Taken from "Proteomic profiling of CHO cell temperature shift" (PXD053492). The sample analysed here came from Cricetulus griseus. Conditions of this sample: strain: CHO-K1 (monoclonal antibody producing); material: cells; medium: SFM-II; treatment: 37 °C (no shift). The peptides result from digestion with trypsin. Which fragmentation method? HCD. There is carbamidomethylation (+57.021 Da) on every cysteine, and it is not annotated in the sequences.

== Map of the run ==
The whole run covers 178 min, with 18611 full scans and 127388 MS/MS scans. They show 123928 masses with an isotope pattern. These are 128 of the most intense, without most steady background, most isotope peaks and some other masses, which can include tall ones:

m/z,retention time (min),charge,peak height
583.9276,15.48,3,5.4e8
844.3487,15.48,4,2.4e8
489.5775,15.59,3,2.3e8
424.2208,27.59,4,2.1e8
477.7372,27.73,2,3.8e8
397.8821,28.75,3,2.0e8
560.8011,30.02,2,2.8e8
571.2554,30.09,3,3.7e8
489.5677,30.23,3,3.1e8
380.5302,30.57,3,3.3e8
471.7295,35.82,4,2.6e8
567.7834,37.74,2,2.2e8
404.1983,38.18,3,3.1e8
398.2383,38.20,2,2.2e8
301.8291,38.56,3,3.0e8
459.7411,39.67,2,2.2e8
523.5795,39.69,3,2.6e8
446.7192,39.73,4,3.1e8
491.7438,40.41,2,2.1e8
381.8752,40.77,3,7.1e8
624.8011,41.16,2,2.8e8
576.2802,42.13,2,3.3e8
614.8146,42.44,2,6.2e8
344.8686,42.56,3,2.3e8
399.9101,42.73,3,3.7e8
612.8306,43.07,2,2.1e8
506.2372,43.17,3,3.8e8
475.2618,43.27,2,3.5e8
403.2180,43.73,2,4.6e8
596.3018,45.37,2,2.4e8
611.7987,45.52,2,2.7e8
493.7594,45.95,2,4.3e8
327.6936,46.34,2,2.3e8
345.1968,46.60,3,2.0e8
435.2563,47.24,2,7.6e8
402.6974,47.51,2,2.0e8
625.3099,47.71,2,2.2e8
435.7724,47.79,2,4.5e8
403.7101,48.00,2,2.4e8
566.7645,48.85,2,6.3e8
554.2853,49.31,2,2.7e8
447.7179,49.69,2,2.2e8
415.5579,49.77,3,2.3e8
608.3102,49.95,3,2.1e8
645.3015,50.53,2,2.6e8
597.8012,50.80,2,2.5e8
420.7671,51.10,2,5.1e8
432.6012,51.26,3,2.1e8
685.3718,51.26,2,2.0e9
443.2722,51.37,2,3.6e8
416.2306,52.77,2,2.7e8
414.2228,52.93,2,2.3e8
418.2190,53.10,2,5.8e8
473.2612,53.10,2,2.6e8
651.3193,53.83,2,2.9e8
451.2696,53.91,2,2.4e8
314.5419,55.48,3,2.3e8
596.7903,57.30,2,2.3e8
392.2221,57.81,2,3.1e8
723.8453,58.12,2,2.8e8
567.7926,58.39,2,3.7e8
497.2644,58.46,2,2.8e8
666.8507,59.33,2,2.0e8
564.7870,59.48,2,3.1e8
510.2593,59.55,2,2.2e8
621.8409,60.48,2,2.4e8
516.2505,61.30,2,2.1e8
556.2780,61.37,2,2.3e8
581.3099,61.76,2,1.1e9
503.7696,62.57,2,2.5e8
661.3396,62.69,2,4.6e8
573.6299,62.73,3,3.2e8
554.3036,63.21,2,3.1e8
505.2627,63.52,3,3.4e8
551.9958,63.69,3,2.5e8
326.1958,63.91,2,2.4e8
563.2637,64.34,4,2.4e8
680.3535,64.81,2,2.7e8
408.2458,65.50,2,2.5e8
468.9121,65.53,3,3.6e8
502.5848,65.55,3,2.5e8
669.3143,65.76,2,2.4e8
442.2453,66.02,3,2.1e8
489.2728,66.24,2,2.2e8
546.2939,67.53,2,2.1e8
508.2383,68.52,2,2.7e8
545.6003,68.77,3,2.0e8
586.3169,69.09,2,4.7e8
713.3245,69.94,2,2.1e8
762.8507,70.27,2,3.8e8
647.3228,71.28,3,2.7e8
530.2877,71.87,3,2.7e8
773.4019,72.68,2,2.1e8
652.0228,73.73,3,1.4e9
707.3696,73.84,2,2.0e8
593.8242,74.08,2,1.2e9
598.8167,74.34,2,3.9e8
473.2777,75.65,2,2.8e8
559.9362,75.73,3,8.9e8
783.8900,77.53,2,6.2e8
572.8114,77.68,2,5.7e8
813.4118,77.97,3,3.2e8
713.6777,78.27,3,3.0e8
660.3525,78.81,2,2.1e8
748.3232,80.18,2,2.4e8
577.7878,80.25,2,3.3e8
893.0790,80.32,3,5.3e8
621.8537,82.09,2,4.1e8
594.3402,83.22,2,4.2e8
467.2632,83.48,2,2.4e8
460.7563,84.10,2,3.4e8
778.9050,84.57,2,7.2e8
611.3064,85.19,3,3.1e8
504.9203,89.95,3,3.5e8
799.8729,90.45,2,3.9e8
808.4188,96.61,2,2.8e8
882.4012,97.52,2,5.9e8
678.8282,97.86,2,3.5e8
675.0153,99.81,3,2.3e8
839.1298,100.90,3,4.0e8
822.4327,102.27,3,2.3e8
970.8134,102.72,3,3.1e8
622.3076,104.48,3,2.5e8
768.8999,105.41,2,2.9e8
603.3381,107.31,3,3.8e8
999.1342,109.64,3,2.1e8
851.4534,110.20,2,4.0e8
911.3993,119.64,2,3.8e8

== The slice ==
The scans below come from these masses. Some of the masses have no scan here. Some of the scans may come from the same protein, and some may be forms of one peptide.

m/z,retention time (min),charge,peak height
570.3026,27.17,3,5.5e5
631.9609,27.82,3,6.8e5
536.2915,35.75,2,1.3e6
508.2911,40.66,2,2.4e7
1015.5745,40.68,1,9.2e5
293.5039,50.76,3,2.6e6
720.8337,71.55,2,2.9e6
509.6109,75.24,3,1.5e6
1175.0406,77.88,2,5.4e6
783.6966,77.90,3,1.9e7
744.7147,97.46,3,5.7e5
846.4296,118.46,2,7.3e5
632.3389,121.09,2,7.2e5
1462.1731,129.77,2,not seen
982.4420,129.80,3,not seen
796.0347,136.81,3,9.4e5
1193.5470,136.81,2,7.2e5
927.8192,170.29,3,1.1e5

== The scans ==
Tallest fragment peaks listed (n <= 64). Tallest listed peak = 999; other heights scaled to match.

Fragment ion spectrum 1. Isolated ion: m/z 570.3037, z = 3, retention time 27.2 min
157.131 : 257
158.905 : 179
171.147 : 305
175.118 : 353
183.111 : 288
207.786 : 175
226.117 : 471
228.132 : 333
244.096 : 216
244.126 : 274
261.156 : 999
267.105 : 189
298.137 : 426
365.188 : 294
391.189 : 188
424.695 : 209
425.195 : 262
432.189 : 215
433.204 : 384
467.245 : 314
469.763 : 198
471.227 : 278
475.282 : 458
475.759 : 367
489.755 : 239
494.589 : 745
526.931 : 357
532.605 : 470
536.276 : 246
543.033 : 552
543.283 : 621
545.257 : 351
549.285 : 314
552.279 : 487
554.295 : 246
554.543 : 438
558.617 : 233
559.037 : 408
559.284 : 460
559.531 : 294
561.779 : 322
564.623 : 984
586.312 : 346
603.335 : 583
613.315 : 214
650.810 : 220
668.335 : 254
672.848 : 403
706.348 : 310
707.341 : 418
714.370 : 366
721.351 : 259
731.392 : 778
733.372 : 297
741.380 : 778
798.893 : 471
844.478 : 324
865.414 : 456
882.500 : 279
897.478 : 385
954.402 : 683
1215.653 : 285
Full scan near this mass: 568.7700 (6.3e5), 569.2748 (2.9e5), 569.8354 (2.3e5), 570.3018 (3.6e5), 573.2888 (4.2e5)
Candidate: INHEKNELQQTINK (prob. 99%)
Ion assignments:
157.131 : 257 <unassigned>
158.905 : 179 <unassigned>
171.147 : 305 <unassigned>
175.118 : 353 <unassigned>
183.111 : 288 <unassigned>
207.786 : 175 <unassigned>
226.117 : 471 <unassigned>
228.132 : 333 <b2+>
244.096 : 216 <unassigned>
244.126 : 274 <y2-NH3+>
261.156 : 999 <y2+>
267.105 : 189 <unassigned>
298.137 : 426 <unassigned>
365.188 : 294 <b3+>
391.189 : 188 <unassigned>
424.695 : 209 <b7-NH3++>
425.195 : 262 <unassigned>
432.189 : 215 <unassigned>
433.204 : 384 <b7++>
467.245 : 314 <unassigned>
469.763 : 198 <unassigned>
471.227 : 278 <unassigned>
475.282 : 458 <y4+>
475.759 : 367 <unassigned>
489.755 : 239 <b8++>
494.589 : 745 <y12+++>
526.931 : 357 <unassigned>
532.605 : 470 <y13+++>
536.276 : 246 <unassigned>
543.033 : 552 <unassigned>
543.283 : 621 <unassigned>
545.257 : 351 <b9-NH3++>
549.285 : 314 <unassigned>
552.279 : 487 <unassigned>
554.295 : 246 <unassigned>
554.543 : 438 <unassigned>
558.617 : 233 <unassigned>
559.037 : 408 <unassigned>
559.284 : 460 <unassigned>
559.531 : 294 <unassigned>
561.779 : 322 <unassigned>
564.623 : 984 <precursor-NH3+++>
586.312 : 346 <y5-NH3+>
603.335 : 583 <y5+>
613.315 : 214 <unassigned>
650.810 : 220 <unassigned>
668.335 : 254 <b11++>
672.848 : 403 <y11++>
706.348 : 310 <unassigned>
707.341 : 418 <unassigned>
714.370 : 366 <y6-NH3+>
721.351 : 259 <unassigned>
731.392 : 778 <y6+>
733.372 : 297 <unassigned>
741.380 : 778 <y12++>
798.893 : 471 <unassigned>
844.478 : 324 <y7+>
865.414 : 456 <b7+>
882.500 : 279 <unassigned>
897.478 : 385 <unassigned>
954.402 : 683 <unassigned>
1215.653 : 285 <y10+>

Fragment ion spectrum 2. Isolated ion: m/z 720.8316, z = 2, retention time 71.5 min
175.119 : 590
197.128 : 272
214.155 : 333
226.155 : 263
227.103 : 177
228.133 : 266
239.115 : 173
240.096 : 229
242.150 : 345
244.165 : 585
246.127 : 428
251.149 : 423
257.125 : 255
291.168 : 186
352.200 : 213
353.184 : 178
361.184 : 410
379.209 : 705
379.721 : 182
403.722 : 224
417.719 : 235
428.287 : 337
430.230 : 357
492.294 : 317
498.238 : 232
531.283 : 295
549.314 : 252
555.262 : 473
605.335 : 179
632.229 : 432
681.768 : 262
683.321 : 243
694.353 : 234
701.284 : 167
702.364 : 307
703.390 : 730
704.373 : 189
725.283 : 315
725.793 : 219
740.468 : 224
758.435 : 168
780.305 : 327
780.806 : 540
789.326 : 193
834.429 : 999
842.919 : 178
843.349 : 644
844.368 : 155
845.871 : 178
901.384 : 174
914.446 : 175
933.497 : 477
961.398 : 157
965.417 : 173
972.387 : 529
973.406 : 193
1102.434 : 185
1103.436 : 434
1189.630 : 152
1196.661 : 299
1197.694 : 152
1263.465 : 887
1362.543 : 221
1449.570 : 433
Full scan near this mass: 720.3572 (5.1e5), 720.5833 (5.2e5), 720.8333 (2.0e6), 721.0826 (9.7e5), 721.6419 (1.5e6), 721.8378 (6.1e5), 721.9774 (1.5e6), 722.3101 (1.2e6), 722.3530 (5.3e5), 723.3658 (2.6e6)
Candidate: none found
A peptide near this m/z would explain some peaks: IHQIGPGMVQQIQSVCMECQGHGER [z=4] - 175.119 -> y1+, 251.149 -> b2+, 361.184 -> y3+, 379.209 -> b3+, 492.294 -> b4+, 549.314 -> b5+, 555.262 -> y5+, 683.321 -> y6+, 703.390 -> b7+, 834.429 -> b8+, 843.349 -> y7+, 933.497 -> b9+, 1103.436 -> y9+, 1263.465 -> y10+, 1362.543 -> y11+, 1449.570 -> y12+

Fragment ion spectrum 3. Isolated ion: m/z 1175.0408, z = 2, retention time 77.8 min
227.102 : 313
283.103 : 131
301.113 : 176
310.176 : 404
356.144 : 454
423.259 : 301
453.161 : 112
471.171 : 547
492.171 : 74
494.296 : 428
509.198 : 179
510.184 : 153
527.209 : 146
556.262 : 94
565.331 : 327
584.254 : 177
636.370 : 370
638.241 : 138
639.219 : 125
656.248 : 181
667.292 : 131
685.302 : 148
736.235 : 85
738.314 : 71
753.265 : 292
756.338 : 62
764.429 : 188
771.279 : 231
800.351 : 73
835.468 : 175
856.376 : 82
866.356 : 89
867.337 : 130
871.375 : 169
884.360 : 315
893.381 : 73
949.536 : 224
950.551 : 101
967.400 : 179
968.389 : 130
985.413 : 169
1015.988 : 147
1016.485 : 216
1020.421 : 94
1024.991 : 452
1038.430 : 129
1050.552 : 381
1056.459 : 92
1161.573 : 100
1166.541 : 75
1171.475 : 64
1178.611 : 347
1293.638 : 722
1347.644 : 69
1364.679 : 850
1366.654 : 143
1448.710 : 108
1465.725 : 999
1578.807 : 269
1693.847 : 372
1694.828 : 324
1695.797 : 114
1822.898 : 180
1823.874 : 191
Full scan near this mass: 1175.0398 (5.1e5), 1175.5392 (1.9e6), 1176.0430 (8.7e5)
Candidate: EGNPEEDLTADQTNAQAAALYK (prob. 99%)
Ion assignments:
227.102 : 313 <internal-PE>
283.103 : 131 <b3-H2O+>
301.113 : 176 <b3+>
310.176 : 404 <y2+>
356.144 : 454 <internal-PEE>
423.259 : 301 <y3+>
453.161 : 112 <unassigned>
471.171 : 547 <internal-PEED>
492.171 : 74 <unassigned>
494.296 : 428 <y4+>
509.198 : 179 <b5-H2O+>
510.184 : 153 <b5-NH3+>
527.209 : 146 <b5+>
556.262 : 94 <unassigned>
565.331 : 327 <y5+>
584.254 : 177 <internal-PEEDL>
636.370 : 370 <y6+>
638.241 : 138 <b6-H2O+>
639.219 : 125 <b6-NH3+>
656.248 : 181 <b6+>
667.292 : 131 <unassigned>
685.302 : 148 <internal-PEEDLT>
736.235 : 85 <unassigned>
738.314 : 71 <unassigned>
753.265 : 292 <b7-H2O+>
756.338 : 62 <unassigned>
764.429 : 188 <y7+>
771.279 : 231 <b7+>
800.351 : 73 <unassigned>
835.468 : 175 <y8+>
856.376 : 82 <unassigned>
866.356 : 89 <b8-H2O+>
867.337 : 130 <b8-NH3+>
871.375 : 169 <unassigned>
884.360 : 315 <b8+>
893.381 : 73 <unassigned>
949.536 : 224 <unassigned>
950.551 : 101 <unassigned>
967.400 : 179 <b9-H2O+>
968.389 : 130 <b9-NH3+>
985.413 : 169 <b9+>
1015.988 : 147 <y19-H2O++>
1016.485 : 216 <y19-NH3++>
1020.421 : 94 <unassigned>
1024.991 : 452 <y19++>
1038.430 : 129 <b10-H2O+>
1050.552 : 381 <y10+>
1056.459 : 92 <unassigned>
1161.573 : 100 <unassigned>
1166.541 : 75 <precursor-NH3++>
1171.475 : 64 <b11+>
1178.611 : 347 <y11+>
1293.638 : 722 <y12+>
1347.644 : 69 <y13-NH3+>
1364.679 : 850 <y13+>
1366.654 : 143 <unassigned>
1448.710 : 108 <y14-NH3+>
1465.725 : 999 <y14+>
1578.807 : 269 <y15+>
1693.847 : 372 <y16+>
1694.828 : 324 <unassigned>
1695.797 : 114 <unassigned>
1822.898 : 180 <y17+>
1823.874 : 191 <unassigned>

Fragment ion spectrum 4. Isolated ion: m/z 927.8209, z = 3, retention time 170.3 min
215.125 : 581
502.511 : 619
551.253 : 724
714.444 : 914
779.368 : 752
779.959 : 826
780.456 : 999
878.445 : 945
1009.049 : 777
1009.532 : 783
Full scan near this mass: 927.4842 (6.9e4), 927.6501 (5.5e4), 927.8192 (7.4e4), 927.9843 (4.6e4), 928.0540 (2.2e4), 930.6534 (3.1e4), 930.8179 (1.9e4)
Candidate: SFSWSVLAVDEAHRLKNQSSLLHR selected as M+1 (prob. 50%)
Ion assignments:
215.125 : 581 <unassigned>
502.511 : 619 <unassigned>
551.253 : 724 <unassigned>
714.444 : 914 <unassigned>
779.368 : 752 <unassigned>
779.959 : 826 <unassigned>
780.456 : 999 <y13++>
878.445 : 945 <b8+>
1009.049 : 777 <unassigned>
1009.532 : 783 <unassigned>

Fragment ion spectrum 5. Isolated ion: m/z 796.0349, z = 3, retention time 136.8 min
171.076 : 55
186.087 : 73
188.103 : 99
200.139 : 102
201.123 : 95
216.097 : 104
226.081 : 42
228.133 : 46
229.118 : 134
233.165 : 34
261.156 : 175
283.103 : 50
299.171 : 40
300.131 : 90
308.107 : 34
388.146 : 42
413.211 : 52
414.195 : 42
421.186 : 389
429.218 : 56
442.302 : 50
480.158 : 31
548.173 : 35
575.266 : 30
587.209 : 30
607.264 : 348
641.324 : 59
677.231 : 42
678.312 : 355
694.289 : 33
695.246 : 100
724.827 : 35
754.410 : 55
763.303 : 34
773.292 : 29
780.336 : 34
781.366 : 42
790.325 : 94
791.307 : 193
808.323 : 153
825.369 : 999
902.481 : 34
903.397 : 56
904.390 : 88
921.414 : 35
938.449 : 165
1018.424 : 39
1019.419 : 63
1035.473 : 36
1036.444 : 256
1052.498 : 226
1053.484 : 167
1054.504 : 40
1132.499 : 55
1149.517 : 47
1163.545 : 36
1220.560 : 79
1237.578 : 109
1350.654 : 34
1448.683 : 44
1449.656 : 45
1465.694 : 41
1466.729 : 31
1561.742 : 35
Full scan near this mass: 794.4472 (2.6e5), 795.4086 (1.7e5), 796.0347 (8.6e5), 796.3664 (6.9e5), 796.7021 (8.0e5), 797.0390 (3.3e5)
Candidate: NTGDCFILDLGQNIFAWCGGK (prob. 99%)
Ion assignments:
171.076 : 55 <unassigned>
186.087 : 73 <internal-GQ>
188.103 : 99 <a2+>
200.139 : 102 <internal-NI-CO>
201.123 : 95 <internal-LD-CO>
216.097 : 104 <b2+>
226.081 : 42 <unassigned>
228.133 : 46 <internal-NI>
229.118 : 134 <internal-LD>
233.165 : 34 <unassigned>
261.156 : 175 <y3+>
283.103 : 50 <unassigned>
299.171 : 40 <internal-LGQ>
300.131 : 90 <internal-GQN>
308.107 : 34 <internal-CF>
388.146 : 42 <b4+>
413.211 : 52 <internal-LGQN>
414.195 : 42 <internal-DLGQ>
421.186 : 389 <y4+>
429.218 : 56 <unassigned>
442.302 : 50 <unassigned>
480.158 : 31 <internal-GDCF>
548.173 : 35 <b5+>
575.266 : 30 <unassigned>
587.209 : 30 <unassigned>
607.264 : 348 <y5+>
641.324 : 59 <unassigned>
677.231 : 42 <b6-H2O+>
678.312 : 355 <y6+>
694.289 : 33 <unassigned>
695.246 : 100 <b6+>
724.827 : 35 <y13-NH3++>
754.410 : 55 <unassigned>
763.303 : 34 <unassigned>
773.292 : 29 <unassigned>
780.336 : 34 <a7+>
781.366 : 42 <y14-NH3++>
790.325 : 94 <b7-H2O+>
791.307 : 193 <b7-NH3+>
808.323 : 153 <b7+>
825.369 : 999 <y7+>
902.481 : 34 <unassigned>
903.397 : 56 <b8-H2O+>
904.390 : 88 <b8-NH3+>
921.414 : 35 <b8+>
938.449 : 165 <y8+>
1018.424 : 39 <b9-H2O+>
1019.419 : 63 <b9-NH3+>
1035.473 : 36 <y9-NH3+>
1036.444 : 256 <b9+>
1052.498 : 226 <y9+>
1053.484 : 167 <unassigned>
1054.504 : 40 <unassigned>
1132.499 : 55 <b10-NH3+>
1149.517 : 47 <b10+>
1163.545 : 36 <y10-NH3+>
1220.560 : 79 <y11-NH3+>
1237.578 : 109 <y11+>
1350.654 : 34 <y12+>
1448.683 : 44 <y13-NH3+>
1449.656 : 45 <unassigned>
1465.694 : 41 <y13+>
1466.729 : 31 <unassigned>
1561.742 : 35 <b14+>

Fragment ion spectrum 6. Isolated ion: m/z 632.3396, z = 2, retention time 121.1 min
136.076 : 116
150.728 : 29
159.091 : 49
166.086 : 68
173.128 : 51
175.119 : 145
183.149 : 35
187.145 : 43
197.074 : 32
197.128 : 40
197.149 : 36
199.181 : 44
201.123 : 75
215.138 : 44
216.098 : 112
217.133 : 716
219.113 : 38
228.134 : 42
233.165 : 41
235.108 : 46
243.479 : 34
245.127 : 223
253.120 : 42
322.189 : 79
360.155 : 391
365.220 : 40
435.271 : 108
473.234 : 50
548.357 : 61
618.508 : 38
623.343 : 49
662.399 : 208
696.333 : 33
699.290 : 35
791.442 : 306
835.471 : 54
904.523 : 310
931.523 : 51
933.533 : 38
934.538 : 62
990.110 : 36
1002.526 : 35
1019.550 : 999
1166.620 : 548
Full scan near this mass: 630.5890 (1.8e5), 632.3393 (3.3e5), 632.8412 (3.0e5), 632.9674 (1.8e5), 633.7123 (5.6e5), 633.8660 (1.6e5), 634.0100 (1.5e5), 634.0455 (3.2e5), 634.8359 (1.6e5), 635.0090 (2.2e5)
Candidate: PFDLENIIFR (prob. 99%)
Ion assignments:
136.076 : 116 <unassigned>
150.728 : 29 <unassigned>
159.091 : 49 <unassigned>
166.086 : 68 <unassigned>
173.128 : 51 <unassigned>
175.119 : 145 <y1+>
183.149 : 35 <unassigned>
187.145 : 43 <unassigned>
197.074 : 32 <unassigned>
197.128 : 40 <unassigned>
197.149 : 36 <unassigned>
199.181 : 44 <unassigned>
201.123 : 75 <unassigned>
215.138 : 44 <unassigned>
216.098 : 112 <unassigned>
217.133 : 716 <a2+>
219.113 : 38 <unassigned>
228.134 : 42 <internal-NI>
233.165 : 41 <unassigned>
235.108 : 46 <unassigned>
243.479 : 34 <unassigned>
245.127 : 223 <b2+>
253.120 : 42 <unassigned>
322.189 : 79 <y2+>
360.155 : 391 <b3+>
365.220 : 40 <unassigned>
435.271 : 108 <y3+>
473.234 : 50 <b4+>
548.357 : 61 <y4+>
618.508 : 38 <unassigned>
623.343 : 49 <unassigned>
662.399 : 208 <y5+>
696.333 : 33 <unassigned>
699.290 : 35 <b6-NH3+>
791.442 : 306 <y6+>
835.471 : 54 <unassigned>
904.523 : 310 <y7+>
931.523 : 51 <unassigned>
933.533 : 38 <unassigned>
934.538 : 62 <unassigned>
990.110 : 36 <unassigned>
1002.526 : 35 <y8-NH3+>
1019.550 : 999 <y8+>
1166.620 : 548 <y9+>

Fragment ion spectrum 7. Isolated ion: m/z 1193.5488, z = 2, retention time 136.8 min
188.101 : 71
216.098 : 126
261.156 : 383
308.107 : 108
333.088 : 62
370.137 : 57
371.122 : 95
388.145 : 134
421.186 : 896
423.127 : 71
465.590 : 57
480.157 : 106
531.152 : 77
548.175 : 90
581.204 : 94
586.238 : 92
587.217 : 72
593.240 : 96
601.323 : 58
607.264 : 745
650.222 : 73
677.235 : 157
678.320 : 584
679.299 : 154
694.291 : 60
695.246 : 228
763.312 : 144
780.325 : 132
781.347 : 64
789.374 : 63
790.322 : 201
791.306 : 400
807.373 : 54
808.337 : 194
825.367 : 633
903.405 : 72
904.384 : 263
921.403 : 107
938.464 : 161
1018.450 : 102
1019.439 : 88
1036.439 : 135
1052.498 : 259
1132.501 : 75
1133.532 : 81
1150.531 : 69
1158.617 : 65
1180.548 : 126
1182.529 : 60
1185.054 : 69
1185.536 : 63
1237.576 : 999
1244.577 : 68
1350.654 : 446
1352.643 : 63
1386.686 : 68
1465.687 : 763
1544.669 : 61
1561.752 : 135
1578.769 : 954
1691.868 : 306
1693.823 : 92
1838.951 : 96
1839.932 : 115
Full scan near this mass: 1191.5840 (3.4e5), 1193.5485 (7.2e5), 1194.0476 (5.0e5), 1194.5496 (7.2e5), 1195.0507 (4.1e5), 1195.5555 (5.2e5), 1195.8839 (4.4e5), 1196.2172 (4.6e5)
The same neutral mass as scan 5, in a different charge state and at about the same time. Recurring here: that scan's y4+, y5+, y7+, y8+, y9+, y11+, y12+ and y13+.
Candidate: NTGDCFILDLGQNIFAWCGGK (prob. 99%)
Ion assignments:
188.101 : 71 <a2+>
216.098 : 126 <b2+>
261.156 : 383 <y3+>
308.107 : 108 <internal-CF>
333.088 : 62 <internal-GDC>
370.137 : 57 <b4-H2O+>
371.122 : 95 <b4-NH3+>
388.145 : 134 <b4+>
421.186 : 896 <y4+>
423.127 : 71 <unassigned>
465.590 : 57 <unassigned>
480.157 : 106 <internal-GDCF>
531.152 : 77 <b5-NH3+>
548.175 : 90 <b5+>
581.204 : 94 <unassigned>
586.238 : 92 <unassigned>
587.217 : 72 <unassigned>
593.240 : 96 <unassigned>
601.323 : 58 <unassigned>
607.264 : 745 <y5+>
650.222 : 73 <unassigned>
677.235 : 157 <b6-H2O+>
678.320 : 584 <unassigned>
679.299 : 154 <unassigned>
694.291 : 60 <unassigned>
695.246 : 228 <b6+>
763.312 : 144 <unassigned>
780.325 : 132 <unassigned>
781.347 : 64 <unassigned>
789.374 : 63 <unassigned>
790.322 : 201 <b7-H2O+>
791.306 : 400 <b7-NH3+>
807.373 : 54 <unassigned>
808.337 : 194 <b7+>
825.367 : 633 <y7+>
903.405 : 72 <b8-H2O+>
904.384 : 263 <b8-NH3+>
921.403 : 107 <b8+>
938.464 : 161 <y8+>
1018.450 : 102 <unassigned>
1019.439 : 88 <unassigned>
1036.439 : 135 <b9+>
1052.498 : 259 <y9+>
1132.501 : 75 <b10-NH3+>
1133.532 : 81 <unassigned>
1150.531 : 69 <unassigned>
1158.617 : 65 <unassigned>
1180.548 : 126 <y10+>
1182.529 : 60 <unassigned>
1185.054 : 69 <precursor-NH3++>
1185.536 : 63 <unassigned>
1237.576 : 999 <y11+>
1244.577 : 68 <unassigned>
1350.654 : 446 <y12+>
1352.643 : 63 <unassigned>
1386.686 : 68 <unassigned>
1465.687 : 763 <y13+>
1544.669 : 61 <unassigned>
1561.752 : 135 <b14+>
1578.769 : 954 <y14+>
1691.868 : 306 <y15+>
1693.823 : 92 <unassigned>
1838.951 : 96 <y16+>
1839.932 : 115 <unassigned>

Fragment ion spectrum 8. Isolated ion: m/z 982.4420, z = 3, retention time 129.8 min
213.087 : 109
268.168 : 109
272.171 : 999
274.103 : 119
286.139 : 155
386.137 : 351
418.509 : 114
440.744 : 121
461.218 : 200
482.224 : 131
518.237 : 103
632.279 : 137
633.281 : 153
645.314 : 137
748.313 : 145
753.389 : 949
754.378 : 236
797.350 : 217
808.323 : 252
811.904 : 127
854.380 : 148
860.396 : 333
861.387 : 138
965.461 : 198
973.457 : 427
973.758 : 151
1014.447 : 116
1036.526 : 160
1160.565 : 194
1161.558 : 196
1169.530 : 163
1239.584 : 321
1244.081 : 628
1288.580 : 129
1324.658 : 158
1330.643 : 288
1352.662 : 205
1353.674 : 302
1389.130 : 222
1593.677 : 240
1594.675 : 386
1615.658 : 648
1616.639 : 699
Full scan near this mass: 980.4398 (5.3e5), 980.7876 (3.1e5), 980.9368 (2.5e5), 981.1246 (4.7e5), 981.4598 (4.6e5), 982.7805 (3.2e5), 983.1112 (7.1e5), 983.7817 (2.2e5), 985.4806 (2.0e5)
Candidate: VADSSPFASELLIPDDCFVLDNGPCGK with a sodium ion in place of a proton (+21.982 Da); the site is not settled (prob. 40%)
Ion assignments:
213.087 : 109 <unassigned>
268.168 : 109 <unassigned>
272.171 : 999 <unassigned>
274.103 : 119 <unassigned>
286.139 : 155 <unassigned>
386.137 : 351 <unassigned>
418.509 : 114 <unassigned>
440.744 : 121 <unassigned>
461.218 : 200 <y4+>
482.224 : 131 <unassigned>
518.237 : 103 <y5+>
632.279 : 137 <y6+>
633.281 : 153 <unassigned>
645.314 : 137 <unassigned>
748.313 : 145 <unassigned>
753.389 : 949 <unassigned>
754.378 : 236 <unassigned>
797.350 : 217 <b8+>
808.323 : 252 <unassigned>
811.904 : 127 <unassigned>
854.380 : 148 <unassigned>
860.396 : 333 <y8+>
861.387 : 138 <unassigned>
965.461 : 198 <unassigned>
973.457 : 427 <unassigned>
973.758 : 151 <unassigned>
1014.447 : 116 <unassigned>
1036.526 : 160 <unassigned>
1160.565 : 194 <unassigned>
1161.558 : 196 <unassigned>
1169.530 : 163 <unassigned>
1239.584 : 321 <b12+>
1244.081 : 628 <unassigned>
1288.580 : 129 <unassigned>
1324.658 : 158 <unassigned>
1330.643 : 288 <unassigned>
1352.662 : 205 <b13+>
1353.674 : 302 <b13+ M+1>
1389.130 : 222 <unassigned>
1593.677 : 240 <y14+>
1594.675 : 386 <y14+ M+1>
1615.658 : 648 <unassigned>
1616.639 : 699 <unassigned>

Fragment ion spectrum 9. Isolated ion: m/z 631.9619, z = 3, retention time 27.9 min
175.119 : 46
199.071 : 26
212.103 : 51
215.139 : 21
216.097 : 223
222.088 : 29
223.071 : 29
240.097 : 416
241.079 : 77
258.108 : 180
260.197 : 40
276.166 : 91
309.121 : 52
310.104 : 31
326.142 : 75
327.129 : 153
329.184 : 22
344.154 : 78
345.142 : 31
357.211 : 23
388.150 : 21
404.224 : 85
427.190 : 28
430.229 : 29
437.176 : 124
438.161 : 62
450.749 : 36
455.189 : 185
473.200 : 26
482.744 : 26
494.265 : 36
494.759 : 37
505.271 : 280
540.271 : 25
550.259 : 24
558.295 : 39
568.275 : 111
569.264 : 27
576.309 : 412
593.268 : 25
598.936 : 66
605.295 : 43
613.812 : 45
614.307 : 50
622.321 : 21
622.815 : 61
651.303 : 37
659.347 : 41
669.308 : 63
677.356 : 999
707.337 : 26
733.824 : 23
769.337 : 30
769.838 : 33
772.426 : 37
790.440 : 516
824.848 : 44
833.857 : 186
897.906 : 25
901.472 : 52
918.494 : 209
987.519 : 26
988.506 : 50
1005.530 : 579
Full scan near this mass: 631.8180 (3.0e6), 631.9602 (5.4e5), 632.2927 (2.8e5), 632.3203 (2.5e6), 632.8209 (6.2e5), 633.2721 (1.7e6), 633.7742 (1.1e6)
Candidate: VKEAEEEDEKCASELK (prob. 90%)
Ion assignments:
175.119 : 46 <unassigned>
199.071 : 26 <unassigned>
212.103 : 51 <unassigned>
215.139 : 21 <unassigned>
216.097 : 223 <unassigned>
222.088 : 29 <unassigned>
223.071 : 29 <unassigned>
240.097 : 416 <unassigned>
241.079 : 77 <unassigned>
258.108 : 180 <unassigned>
260.197 : 40 <y2+>
276.166 : 91 <unassigned>
309.121 : 52 <unassigned>
310.104 : 31 <unassigned>
326.142 : 75 <unassigned>
327.129 : 153 <unassigned>
329.184 : 22 <unassigned>
344.154 : 78 <unassigned>
345.142 : 31 <unassigned>
357.211 : 23 <b3+>
388.150 : 21 <unassigned>
404.224 : 85 <unassigned>
427.190 : 28 <unassigned>
430.229 : 29 <unassigned>
437.176 : 124 <unassigned>
438.161 : 62 <unassigned>
450.749 : 36 <unassigned>
455.189 : 185 <unassigned>
473.200 : 26 <unassigned>
482.744 : 26 <y8++>
494.265 : 36 <unassigned>
494.759 : 37 <unassigned>
505.271 : 280 <unassigned>
540.271 : 25 <b5-NH3+>
550.259 : 24 <unassigned>
558.295 : 39 <unassigned>
568.275 : 111 <unassigned>
569.264 : 27 <unassigned>
576.309 : 412 <unassigned>
593.268 : 25 <unassigned>
598.936 : 66 <y15+++>
605.295 : 43 <unassigned>
613.812 : 45 <unassigned>
614.307 : 50 <unassigned>
622.321 : 21 <unassigned>
622.815 : 61 <unassigned>
651.303 : 37 <unassigned>
659.347 : 41 <unassigned>
669.308 : 63 <y11++>
677.356 : 999 <unassigned>
707.337 : 26 <y6+>
733.824 : 23 <y12++>
769.337 : 30 <y13++>
769.838 : 33 <y13++ M+1>
772.426 : 37 <unassigned>
790.440 : 516 <unassigned>
824.848 : 44 <y14-H2O++>
833.857 : 186 <y14++>
897.906 : 25 <y15++>
901.472 : 52 <unassigned>
918.494 : 209 <unassigned>
987.519 : 26 <unassigned>
988.506 : 50 <unassigned>
1005.530 : 579 <unassigned>

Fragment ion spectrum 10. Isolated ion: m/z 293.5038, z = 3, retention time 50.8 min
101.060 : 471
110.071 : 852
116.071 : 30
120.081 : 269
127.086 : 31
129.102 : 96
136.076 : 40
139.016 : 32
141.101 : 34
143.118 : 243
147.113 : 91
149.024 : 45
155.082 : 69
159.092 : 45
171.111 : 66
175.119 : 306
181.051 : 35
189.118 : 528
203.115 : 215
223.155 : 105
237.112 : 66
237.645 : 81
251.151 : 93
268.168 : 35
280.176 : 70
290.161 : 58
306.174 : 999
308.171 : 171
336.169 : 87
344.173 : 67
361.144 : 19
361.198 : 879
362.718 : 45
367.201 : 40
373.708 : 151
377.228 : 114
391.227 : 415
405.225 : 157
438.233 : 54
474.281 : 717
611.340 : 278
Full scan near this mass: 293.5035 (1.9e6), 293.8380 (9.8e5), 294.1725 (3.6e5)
Candidate: PGLHIWR (prob. 99%)
Ion assignments:
101.060 : 471 <unassigned>
110.071 : 852 <imm. H>
116.071 : 30 <unassigned>
120.081 : 269 <unassigned>
127.086 : 31 <a2+>
129.102 : 96 <unassigned>
136.076 : 40 <unassigned>
139.016 : 32 <unassigned>
141.101 : 34 <unassigned>
143.118 : 243 <internal-GL-CO>
147.113 : 91 <unassigned>
149.024 : 45 <unassigned>
155.082 : 69 <b2+>
159.092 : 45 <imm. W>
171.111 : 66 <internal-GL>
175.119 : 306 <y1+>
181.051 : 35 <unassigned>
189.118 : 528 <unassigned>
203.115 : 215 <b4++>
223.155 : 105 <internal-LH-CO>
237.112 : 66 <unassigned>
237.645 : 81 <y3++>
251.151 : 93 <internal-LH>
268.168 : 35 <b3+>
280.176 : 70 <unassigned>
290.161 : 58 <unassigned>
306.174 : 999 <y4++>
308.171 : 171 <internal-GLH>
336.169 : 87 <unassigned>
344.173 : 67 <y2-NH3+>
361.144 : 19 <unassigned>
361.198 : 879 <y2+>
362.718 : 45 <y5++>
367.201 : 40 <unassigned>
373.708 : 151 <unassigned>
377.228 : 114 <a4+>
391.227 : 415 <y6++>
405.225 : 157 <b4+>
438.233 : 54 <unassigned>
474.281 : 717 <y3+>
611.340 : 278 <y4+>

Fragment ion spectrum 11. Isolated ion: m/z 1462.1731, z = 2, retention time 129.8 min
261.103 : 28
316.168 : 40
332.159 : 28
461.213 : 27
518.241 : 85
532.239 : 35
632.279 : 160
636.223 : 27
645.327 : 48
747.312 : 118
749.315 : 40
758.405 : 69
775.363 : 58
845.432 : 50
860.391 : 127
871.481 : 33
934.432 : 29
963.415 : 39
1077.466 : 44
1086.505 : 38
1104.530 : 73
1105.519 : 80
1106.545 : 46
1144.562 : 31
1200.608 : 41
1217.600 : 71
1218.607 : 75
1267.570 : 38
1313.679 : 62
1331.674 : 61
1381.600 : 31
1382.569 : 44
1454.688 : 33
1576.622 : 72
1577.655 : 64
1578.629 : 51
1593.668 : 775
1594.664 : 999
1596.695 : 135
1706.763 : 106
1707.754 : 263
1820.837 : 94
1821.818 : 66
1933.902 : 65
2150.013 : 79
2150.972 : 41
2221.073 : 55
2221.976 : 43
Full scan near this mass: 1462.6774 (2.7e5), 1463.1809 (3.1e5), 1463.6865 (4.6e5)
Candidate: VADSSPFASELLIPDDCFVLDNGPCGK (prob. 90%)
Ion assignments:
261.103 : 28 <unassigned>
316.168 : 40 <internal-PFA>
332.159 : 28 <internal-SPF>
461.213 : 27 <y4+>
518.241 : 85 <y5+>
532.239 : 35 <internal-PFASE>
632.279 : 160 <y6+>
636.223 : 27 <unassigned>
645.327 : 48 <internal-PFASEL>
747.312 : 118 <y7+>
749.315 : 40 <unassigned>
758.405 : 69 <unassigned>
775.363 : 58 <b8+>
845.432 : 50 <unassigned>
860.391 : 127 <y8+>
871.481 : 33 <unassigned>
934.432 : 29 <unassigned>
963.415 : 39 <unassigned>
1077.466 : 44 <unassigned>
1086.505 : 38 <b11-H2O+>
1104.530 : 73 <b11+>
1105.519 : 80 <unassigned>
1106.545 : 46 <y10+>
1144.562 : 31 <unassigned>
1200.608 : 41 <unassigned>
1217.600 : 71 <b12+>
1218.607 : 75 <b12+ M+1>
1267.570 : 38 <y23-NH3++>
1313.679 : 62 <unassigned>
1331.674 : 61 <unassigned>
1381.600 : 31 <y12+>
1382.569 : 44 <unassigned>
1454.688 : 33 <unassigned>
1576.622 : 72 <y14-NH3+>
1577.655 : 64 <unassigned>
1578.629 : 51 <unassigned>
1593.668 : 775 <y14+>
1594.664 : 999 <y14+ M+1>
1596.695 : 135 <unassigned>
1706.763 : 106 <y15+>
1707.754 : 263 <unassigned>
1820.837 : 94 <unassigned>
1821.818 : 66 <unassigned>
1933.902 : 65 <unassigned>
2150.013 : 79 <unassigned>
2150.972 : 41 <unassigned>
2221.073 : 55 <unassigned>
2221.976 : 43 <unassigned>

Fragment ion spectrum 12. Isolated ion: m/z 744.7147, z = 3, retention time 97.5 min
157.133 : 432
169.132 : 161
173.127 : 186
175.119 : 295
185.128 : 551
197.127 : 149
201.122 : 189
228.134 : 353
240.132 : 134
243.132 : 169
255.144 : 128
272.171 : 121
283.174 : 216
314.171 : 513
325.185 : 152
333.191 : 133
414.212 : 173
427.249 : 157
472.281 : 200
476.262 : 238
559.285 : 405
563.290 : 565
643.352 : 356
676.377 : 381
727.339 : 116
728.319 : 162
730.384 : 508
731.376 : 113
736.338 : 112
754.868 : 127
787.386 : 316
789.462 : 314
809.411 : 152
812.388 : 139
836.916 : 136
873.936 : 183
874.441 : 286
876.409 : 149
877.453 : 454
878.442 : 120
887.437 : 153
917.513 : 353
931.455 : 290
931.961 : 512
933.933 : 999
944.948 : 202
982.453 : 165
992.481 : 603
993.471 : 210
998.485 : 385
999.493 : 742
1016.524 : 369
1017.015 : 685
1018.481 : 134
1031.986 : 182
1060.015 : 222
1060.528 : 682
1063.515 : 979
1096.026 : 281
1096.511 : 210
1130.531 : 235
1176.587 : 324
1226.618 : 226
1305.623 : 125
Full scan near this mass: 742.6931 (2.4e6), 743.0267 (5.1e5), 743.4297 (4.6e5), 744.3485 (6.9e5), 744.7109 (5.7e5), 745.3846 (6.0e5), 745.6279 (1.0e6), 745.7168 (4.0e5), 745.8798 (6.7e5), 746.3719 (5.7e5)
Candidate: not identified

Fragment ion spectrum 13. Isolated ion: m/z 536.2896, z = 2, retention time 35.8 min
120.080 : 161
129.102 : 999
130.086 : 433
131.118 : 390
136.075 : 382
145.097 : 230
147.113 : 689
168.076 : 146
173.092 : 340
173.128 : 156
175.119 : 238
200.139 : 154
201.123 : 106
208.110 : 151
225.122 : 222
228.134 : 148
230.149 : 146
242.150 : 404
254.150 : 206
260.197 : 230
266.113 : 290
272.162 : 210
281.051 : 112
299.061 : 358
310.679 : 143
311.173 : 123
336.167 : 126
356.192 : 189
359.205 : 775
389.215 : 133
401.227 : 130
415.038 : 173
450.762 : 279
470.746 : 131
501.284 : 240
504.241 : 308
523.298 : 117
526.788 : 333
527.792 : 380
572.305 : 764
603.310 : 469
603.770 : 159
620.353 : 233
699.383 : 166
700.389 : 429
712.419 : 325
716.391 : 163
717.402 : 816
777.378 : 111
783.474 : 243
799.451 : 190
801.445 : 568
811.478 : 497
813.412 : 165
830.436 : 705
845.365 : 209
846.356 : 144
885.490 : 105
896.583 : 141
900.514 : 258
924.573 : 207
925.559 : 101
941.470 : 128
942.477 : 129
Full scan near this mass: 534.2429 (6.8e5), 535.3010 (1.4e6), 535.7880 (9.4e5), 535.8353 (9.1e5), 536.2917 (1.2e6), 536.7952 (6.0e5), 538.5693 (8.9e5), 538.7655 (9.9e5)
Candidate: LQNIVDNQK (prob. 99%)
Ion assignments:
120.080 : 161 <unassigned>
129.102 : 999 <y1-H2O+>
130.086 : 433 <y1-NH3+>
131.118 : 390 <unassigned>
136.075 : 382 <unassigned>
145.097 : 230 <unassigned>
147.113 : 689 <y1+>
168.076 : 146 <unassigned>
173.092 : 340 <unassigned>
173.128 : 156 <unassigned>
175.119 : 238 <unassigned>
200.139 : 154 <unassigned>
201.123 : 106 <unassigned>
208.110 : 151 <unassigned>
225.122 : 222 <b2-NH3+>
228.134 : 148 <unassigned>
230.149 : 146 <unassigned>
242.150 : 404 <b2+>
254.150 : 206 <unassigned>
260.197 : 230 <unassigned>
266.113 : 290 <unassigned>
272.162 : 210 <unassigned>
281.051 : 112 <unassigned>
299.061 : 358 <unassigned>
310.679 : 143 <unassigned>
311.173 : 123 <unassigned>
336.167 : 126 <unassigned>
356.192 : 189 <b3+>
359.205 : 775 <unassigned>
389.215 : 133 <y3+>
401.227 : 130 <unassigned>
415.038 : 173 <unassigned>
450.762 : 279 <unassigned>
470.746 : 131 <y8-H2O++>
501.284 : 240 <unassigned>
504.241 : 308 <y4+>
523.298 : 117 <unassigned>
526.788 : 333 <unassigned>
527.792 : 380 <unassigned>
572.305 : 764 <unassigned>
603.310 : 469 <y5+>
603.770 : 159 <unassigned>
620.353 : 233 <unassigned>
699.383 : 166 <unassigned>
700.389 : 429 <unassigned>
712.419 : 325 <unassigned>
716.391 : 163 <y6+>
717.402 : 816 <unassigned>
777.378 : 111 <unassigned>
783.474 : 243 <unassigned>
799.451 : 190 <unassigned>
801.445 : 568 <unassigned>
811.478 : 497 <unassigned>
813.412 : 165 <y7-NH3+>
830.436 : 705 <y7+>
845.365 : 209 <unassigned>
846.356 : 144 <unassigned>
885.490 : 105 <unassigned>
896.583 : 141 <unassigned>
900.514 : 258 <unassigned>
924.573 : 207 <unassigned>
925.559 : 101 <unassigned>
941.470 : 128 <y8-NH3+>
942.477 : 129 <y8-NH3+ M+1>

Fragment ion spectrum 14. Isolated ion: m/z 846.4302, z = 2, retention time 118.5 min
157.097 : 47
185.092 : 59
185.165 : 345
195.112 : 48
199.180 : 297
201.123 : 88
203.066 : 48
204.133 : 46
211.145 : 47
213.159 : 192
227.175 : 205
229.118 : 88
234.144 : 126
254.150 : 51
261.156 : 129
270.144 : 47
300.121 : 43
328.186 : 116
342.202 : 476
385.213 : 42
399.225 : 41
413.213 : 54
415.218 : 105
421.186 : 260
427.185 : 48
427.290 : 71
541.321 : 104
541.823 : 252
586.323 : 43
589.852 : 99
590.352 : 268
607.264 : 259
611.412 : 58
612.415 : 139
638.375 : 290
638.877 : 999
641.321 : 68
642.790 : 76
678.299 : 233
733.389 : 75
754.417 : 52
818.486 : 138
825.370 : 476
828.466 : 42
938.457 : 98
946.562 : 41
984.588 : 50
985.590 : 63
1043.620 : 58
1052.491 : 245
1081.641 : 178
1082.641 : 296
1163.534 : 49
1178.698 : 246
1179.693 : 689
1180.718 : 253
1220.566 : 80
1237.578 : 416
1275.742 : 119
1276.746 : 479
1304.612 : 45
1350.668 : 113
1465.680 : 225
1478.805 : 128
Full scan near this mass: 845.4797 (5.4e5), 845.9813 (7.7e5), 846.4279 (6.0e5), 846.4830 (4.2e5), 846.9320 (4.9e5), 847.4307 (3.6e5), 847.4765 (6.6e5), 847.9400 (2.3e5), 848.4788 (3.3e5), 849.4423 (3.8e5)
Against scan 5, the neutral mass is about 694.24 Da lighter. The peaks in common include that scan's y5+, y6+, y7+, y8+, y9+, y11+, y12+ and y13+. Shifted by that mass: that scan's b8+ to 227.175 (b2+ here), b9+ to 342.202 (b3+ here).
Candidate: ILDLGQNIFAWCGGK (prob. 99%)
Ion assignments:
157.097 : 47 <unassigned>
185.092 : 59 <unassigned>
185.165 : 345 <unassigned>
195.112 : 48 <unassigned>
199.180 : 297 <a2+>
201.123 : 88 <unassigned>
203.066 : 48 <unassigned>
204.133 : 46 <y2+>
211.145 : 47 <unassigned>
213.159 : 192 <unassigned>
227.175 : 205 <b2+>
229.118 : 88 <unassigned>
234.144 : 126 <unassigned>
254.150 : 51 <unassigned>
261.156 : 129 <y3+>
270.144 : 47 <unassigned>
300.121 : 43 <unassigned>
328.186 : 116 <unassigned>
342.202 : 476 <b3+>
385.213 : 42 <unassigned>
399.225 : 41 <internal-LDLG>
413.213 : 54 <internal-LGQN>
415.218 : 105 <unassigned>
421.186 : 260 <y4+>
427.185 : 48 <unassigned>
427.290 : 71 <unassigned>
541.321 : 104 <unassigned>
541.823 : 252 <unassigned>
586.323 : 43 <unassigned>
589.852 : 99 <unassigned>
590.352 : 268 <unassigned>
607.264 : 259 <y5+>
611.412 : 58 <unassigned>
612.415 : 139 <unassigned>
638.375 : 290 <unassigned>
638.877 : 999 <unassigned>
641.321 : 68 <unassigned>
642.790 : 76 <unassigned>
678.299 : 233 <y6+>
733.389 : 75 <unassigned>
754.417 : 52 <b7+>
818.486 : 138 <unassigned>
825.370 : 476 <y7+>
828.466 : 42 <unassigned>
938.457 : 98 <y8+>
946.562 : 41 <unassigned>
984.588 : 50 <unassigned>
985.590 : 63 <unassigned>
1043.620 : 58 <unassigned>
1052.491 : 245 <y9+>
1081.641 : 178 <unassigned>
1082.641 : 296 <unassigned>
1163.534 : 49 <y10-NH3+>
1178.698 : 246 <unassigned>
1179.693 : 689 <unassigned>
1180.718 : 253 <unassigned>
1220.566 : 80 <y11-NH3+>
1237.578 : 416 <y11+>
1275.742 : 119 <unassigned>
1276.746 : 479 <unassigned>
1304.612 : 45 <unassigned>
1350.668 : 113 <y12+>
1465.680 : 225 <y13+>
1478.805 : 128 <unassigned>

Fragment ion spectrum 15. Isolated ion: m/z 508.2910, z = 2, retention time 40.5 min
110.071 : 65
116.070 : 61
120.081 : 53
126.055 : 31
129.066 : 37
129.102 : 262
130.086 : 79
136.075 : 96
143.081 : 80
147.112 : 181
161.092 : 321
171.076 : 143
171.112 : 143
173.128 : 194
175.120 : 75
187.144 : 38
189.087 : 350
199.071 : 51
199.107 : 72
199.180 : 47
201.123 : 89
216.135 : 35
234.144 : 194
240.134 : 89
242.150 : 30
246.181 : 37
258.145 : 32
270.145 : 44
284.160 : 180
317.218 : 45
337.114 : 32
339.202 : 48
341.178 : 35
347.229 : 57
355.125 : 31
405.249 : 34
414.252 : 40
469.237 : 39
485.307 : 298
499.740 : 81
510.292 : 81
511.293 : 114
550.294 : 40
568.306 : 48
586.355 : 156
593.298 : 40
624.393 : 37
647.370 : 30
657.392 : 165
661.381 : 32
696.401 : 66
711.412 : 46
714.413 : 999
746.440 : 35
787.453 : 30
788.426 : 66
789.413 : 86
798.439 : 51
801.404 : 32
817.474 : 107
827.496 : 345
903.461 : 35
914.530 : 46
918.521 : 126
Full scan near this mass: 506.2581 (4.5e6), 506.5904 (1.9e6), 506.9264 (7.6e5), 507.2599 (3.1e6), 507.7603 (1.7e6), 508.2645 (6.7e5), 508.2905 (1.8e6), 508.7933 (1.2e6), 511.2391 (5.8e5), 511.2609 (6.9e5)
Candidate: TSLGATPAAVK (prob. 99%)
Ion assignments:
110.071 : 65 <unassigned>
116.070 : 61 <unassigned>
120.081 : 53 <unassigned>
126.055 : 31 <unassigned>
129.066 : 37 <internal-GA>
129.102 : 262 <y1-H2O+>
130.086 : 79 <y1-NH3+>
136.075 : 96 <unassigned>
143.081 : 80 <internal-AA>
147.112 : 181 <y1+>
161.092 : 321 <a2+>
171.076 : 143 <b2-H2O+>
171.112 : 143 <internal-LG>
173.128 : 194 <internal-SL-CO>
175.120 : 75 <unassigned>
187.144 : 38 <unassigned>
189.087 : 350 <b2+>
199.071 : 51 <unassigned>
199.107 : 72 <internal-TP>
199.180 : 47 <unassigned>
201.123 : 89 <internal-SL>
216.135 : 35 <unassigned>
234.144 : 194 <unassigned>
240.134 : 89 <internal-PAA>
242.150 : 30 <internal-LGA>
246.181 : 37 <y2+>
258.145 : 32 <internal-SLG>
270.145 : 44 <internal-ATP>
284.160 : 180 <b3-H2O+>
317.218 : 45 <y3+>
337.114 : 32 <unassigned>
339.202 : 48 <internal-PAAV>
341.178 : 35 <b4-H2O+>
347.229 : 57 <unassigned>
355.125 : 31 <unassigned>
405.249 : 34 <y9-H2O++>
414.252 : 40 <y9++>
469.237 : 39 <unassigned>
485.307 : 298 <y5+>
499.740 : 81 <unassigned>
510.292 : 81 <unassigned>
511.293 : 114 <unassigned>
550.294 : 40 <unassigned>
568.306 : 48 <unassigned>
586.355 : 156 <y6+>
593.298 : 40 <unassigned>
624.393 : 37 <unassigned>
647.370 : 30 <unassigned>
657.392 : 165 <y7+>
661.381 : 32 <unassigned>
696.401 : 66 <y8-H2O+>
711.412 : 46 <unassigned>
714.413 : 999 <y8+>
746.440 : 35 <unassigned>
787.453 : 30 <unassigned>
788.426 : 66 <unassigned>
789.413 : 86 <unassigned>
798.439 : 51 <unassigned>
801.404 : 32 <unassigned>
817.474 : 107 <unassigned>
827.496 : 345 <y9+>
903.461 : 35 <unassigned>
914.530 : 46 <y10+>
918.521 : 126 <unassigned>

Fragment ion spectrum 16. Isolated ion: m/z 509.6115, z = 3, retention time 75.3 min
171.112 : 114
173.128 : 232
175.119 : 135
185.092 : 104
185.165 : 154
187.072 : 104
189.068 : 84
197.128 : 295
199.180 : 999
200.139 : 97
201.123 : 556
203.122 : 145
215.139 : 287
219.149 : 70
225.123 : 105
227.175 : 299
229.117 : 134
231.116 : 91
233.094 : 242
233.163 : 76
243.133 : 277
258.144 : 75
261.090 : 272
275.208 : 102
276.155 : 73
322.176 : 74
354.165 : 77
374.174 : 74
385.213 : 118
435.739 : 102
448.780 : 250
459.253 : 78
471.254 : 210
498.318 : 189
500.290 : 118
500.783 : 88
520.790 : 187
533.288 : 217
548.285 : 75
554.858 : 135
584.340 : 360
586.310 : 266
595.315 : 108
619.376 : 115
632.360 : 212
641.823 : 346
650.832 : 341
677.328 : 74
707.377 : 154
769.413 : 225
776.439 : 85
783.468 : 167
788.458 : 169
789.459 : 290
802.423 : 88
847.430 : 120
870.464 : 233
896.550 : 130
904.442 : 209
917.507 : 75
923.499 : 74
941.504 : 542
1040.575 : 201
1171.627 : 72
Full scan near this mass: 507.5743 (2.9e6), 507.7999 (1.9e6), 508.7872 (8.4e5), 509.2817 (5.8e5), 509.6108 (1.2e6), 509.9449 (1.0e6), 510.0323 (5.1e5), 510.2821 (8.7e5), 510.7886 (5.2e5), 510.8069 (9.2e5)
Candidate: LLEMVATHVGSLEK (prob. 99%)
Ion assignments:
171.112 : 114 <internal-VA>
173.128 : 232 <internal-SL-CO>
175.119 : 135 <unassigned>
185.092 : 104 <unassigned>
185.165 : 154 <unassigned>
187.072 : 104 <unassigned>
189.068 : 84 <unassigned>
197.128 : 295 <unassigned>
199.180 : 999 <a2+>
200.139 : 97 <unassigned>
201.123 : 556 <internal-SL>
203.122 : 145 <internal-MV-CO>
215.139 : 287 <internal-LE-CO>
219.149 : 70 <unassigned>
225.123 : 105 <internal-LE-H2O>
227.175 : 299 <b2+>
229.117 : 134 <unassigned>
231.116 : 91 <internal-MV>
233.094 : 242 <internal-EM-CO>
233.163 : 76 <unassigned>
243.133 : 277 <internal-LE>
258.144 : 75 <y2-H2O+>
261.090 : 272 <internal-EM>
275.208 : 102 <unassigned>
276.155 : 73 <y2+>
322.176 : 74 <unassigned>
354.165 : 77 <unassigned>
374.174 : 74 <internal-LEM>
385.213 : 118 <y7++>
435.739 : 102 <y8++>
448.780 : 250 <unassigned>
459.253 : 78 <unassigned>
471.254 : 210 <y9++>
498.318 : 189 <unassigned>
500.290 : 118 <unassigned>
500.783 : 88 <unassigned>
520.790 : 187 <y10++>
533.288 : 217 <y5+>
548.285 : 75 <unassigned>
554.858 : 135 <unassigned>
584.340 : 360 <unassigned>
586.310 : 266 <y11++>
595.315 : 108 <unassigned>
619.376 : 115 <unassigned>
632.360 : 212 <y6+>
641.823 : 346 <y12-H2O++>
650.832 : 341 <y12++>
677.328 : 74 <unassigned>
707.377 : 154 <y13++>
769.413 : 225 <y7+>
776.439 : 85 <unassigned>
783.468 : 167 <unassigned>
788.458 : 169 <unassigned>
789.459 : 290 <unassigned>
802.423 : 88 <unassigned>
847.430 : 120 <unassigned>
870.464 : 233 <y8+>
896.550 : 130 <unassigned>
904.442 : 209 <unassigned>
917.507 : 75 <unassigned>
923.499 : 74 <y9-H2O+>
941.504 : 542 <y9+>
1040.575 : 201 <y10+>
1171.627 : 72 <y11+>

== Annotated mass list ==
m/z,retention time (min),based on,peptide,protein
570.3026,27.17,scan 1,INHEKNELQQTINK,Ndc80
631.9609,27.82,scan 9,VKEAEEEDEKCASELK,Ndc80
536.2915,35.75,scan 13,LQNIVDNQK,Ndc80
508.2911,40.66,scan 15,TSLGATPAAVK,Capg
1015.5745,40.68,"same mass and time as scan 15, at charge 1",TSLGATPAAVK,Capg
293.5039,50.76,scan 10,PGLHIWR,Capg
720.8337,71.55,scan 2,unassigned,-
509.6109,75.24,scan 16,LLEMVATHVGSLEK,Ndc80
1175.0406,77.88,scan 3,EGNPEEDLTADQTNAQAAALYK,Capg
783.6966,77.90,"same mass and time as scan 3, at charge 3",EGNPEEDLTADQTNAQAAALYK,Capg
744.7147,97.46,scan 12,unassigned,-
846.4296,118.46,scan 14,ILDLGQNIFAWCGGK,Capg
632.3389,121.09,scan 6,PFDLENIIFR,GNA11
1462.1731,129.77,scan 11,VADSSPFASELLIPDDCFVLDNGPCGK,Capg
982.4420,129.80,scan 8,"VADSSPFASELLIPDDCFVLDNGPCGK and a sodium ion in place of a proton (+21.982 Da), position not fixed by the fragments (only a guess)","Capg, if the peptide is right"
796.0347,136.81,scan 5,NTGDCFILDLGQNIFAWCGGK,Capg
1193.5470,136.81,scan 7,NTGDCFILDLGQNIFAWCGGK,Capg
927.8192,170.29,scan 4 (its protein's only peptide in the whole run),SFSWSVLAVDEAHRLKNQSSLLHR selected as M+1 (only a guess),"Chd1l, if the peptide is right (rests on one peptide)"

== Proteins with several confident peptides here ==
- Scans 1, 9, 13 and 16: 4 peptides of Kinetochore protein NDC80 (Ndc80, G3HXF9). These scans cover residues 352-360, 369-382, 518-533 and 585-598 of its 645 residues.
- Scans 3, 5, 7, 10, 11, 14 and 15: 6 peptides of Macrophage-capping protein (Capg, A0A8C2LBR7). These scans cover residues 19-25, 128-138, 162-182, 233-254 and 267-293 of its 349 residues. Scan 8 may belong here too.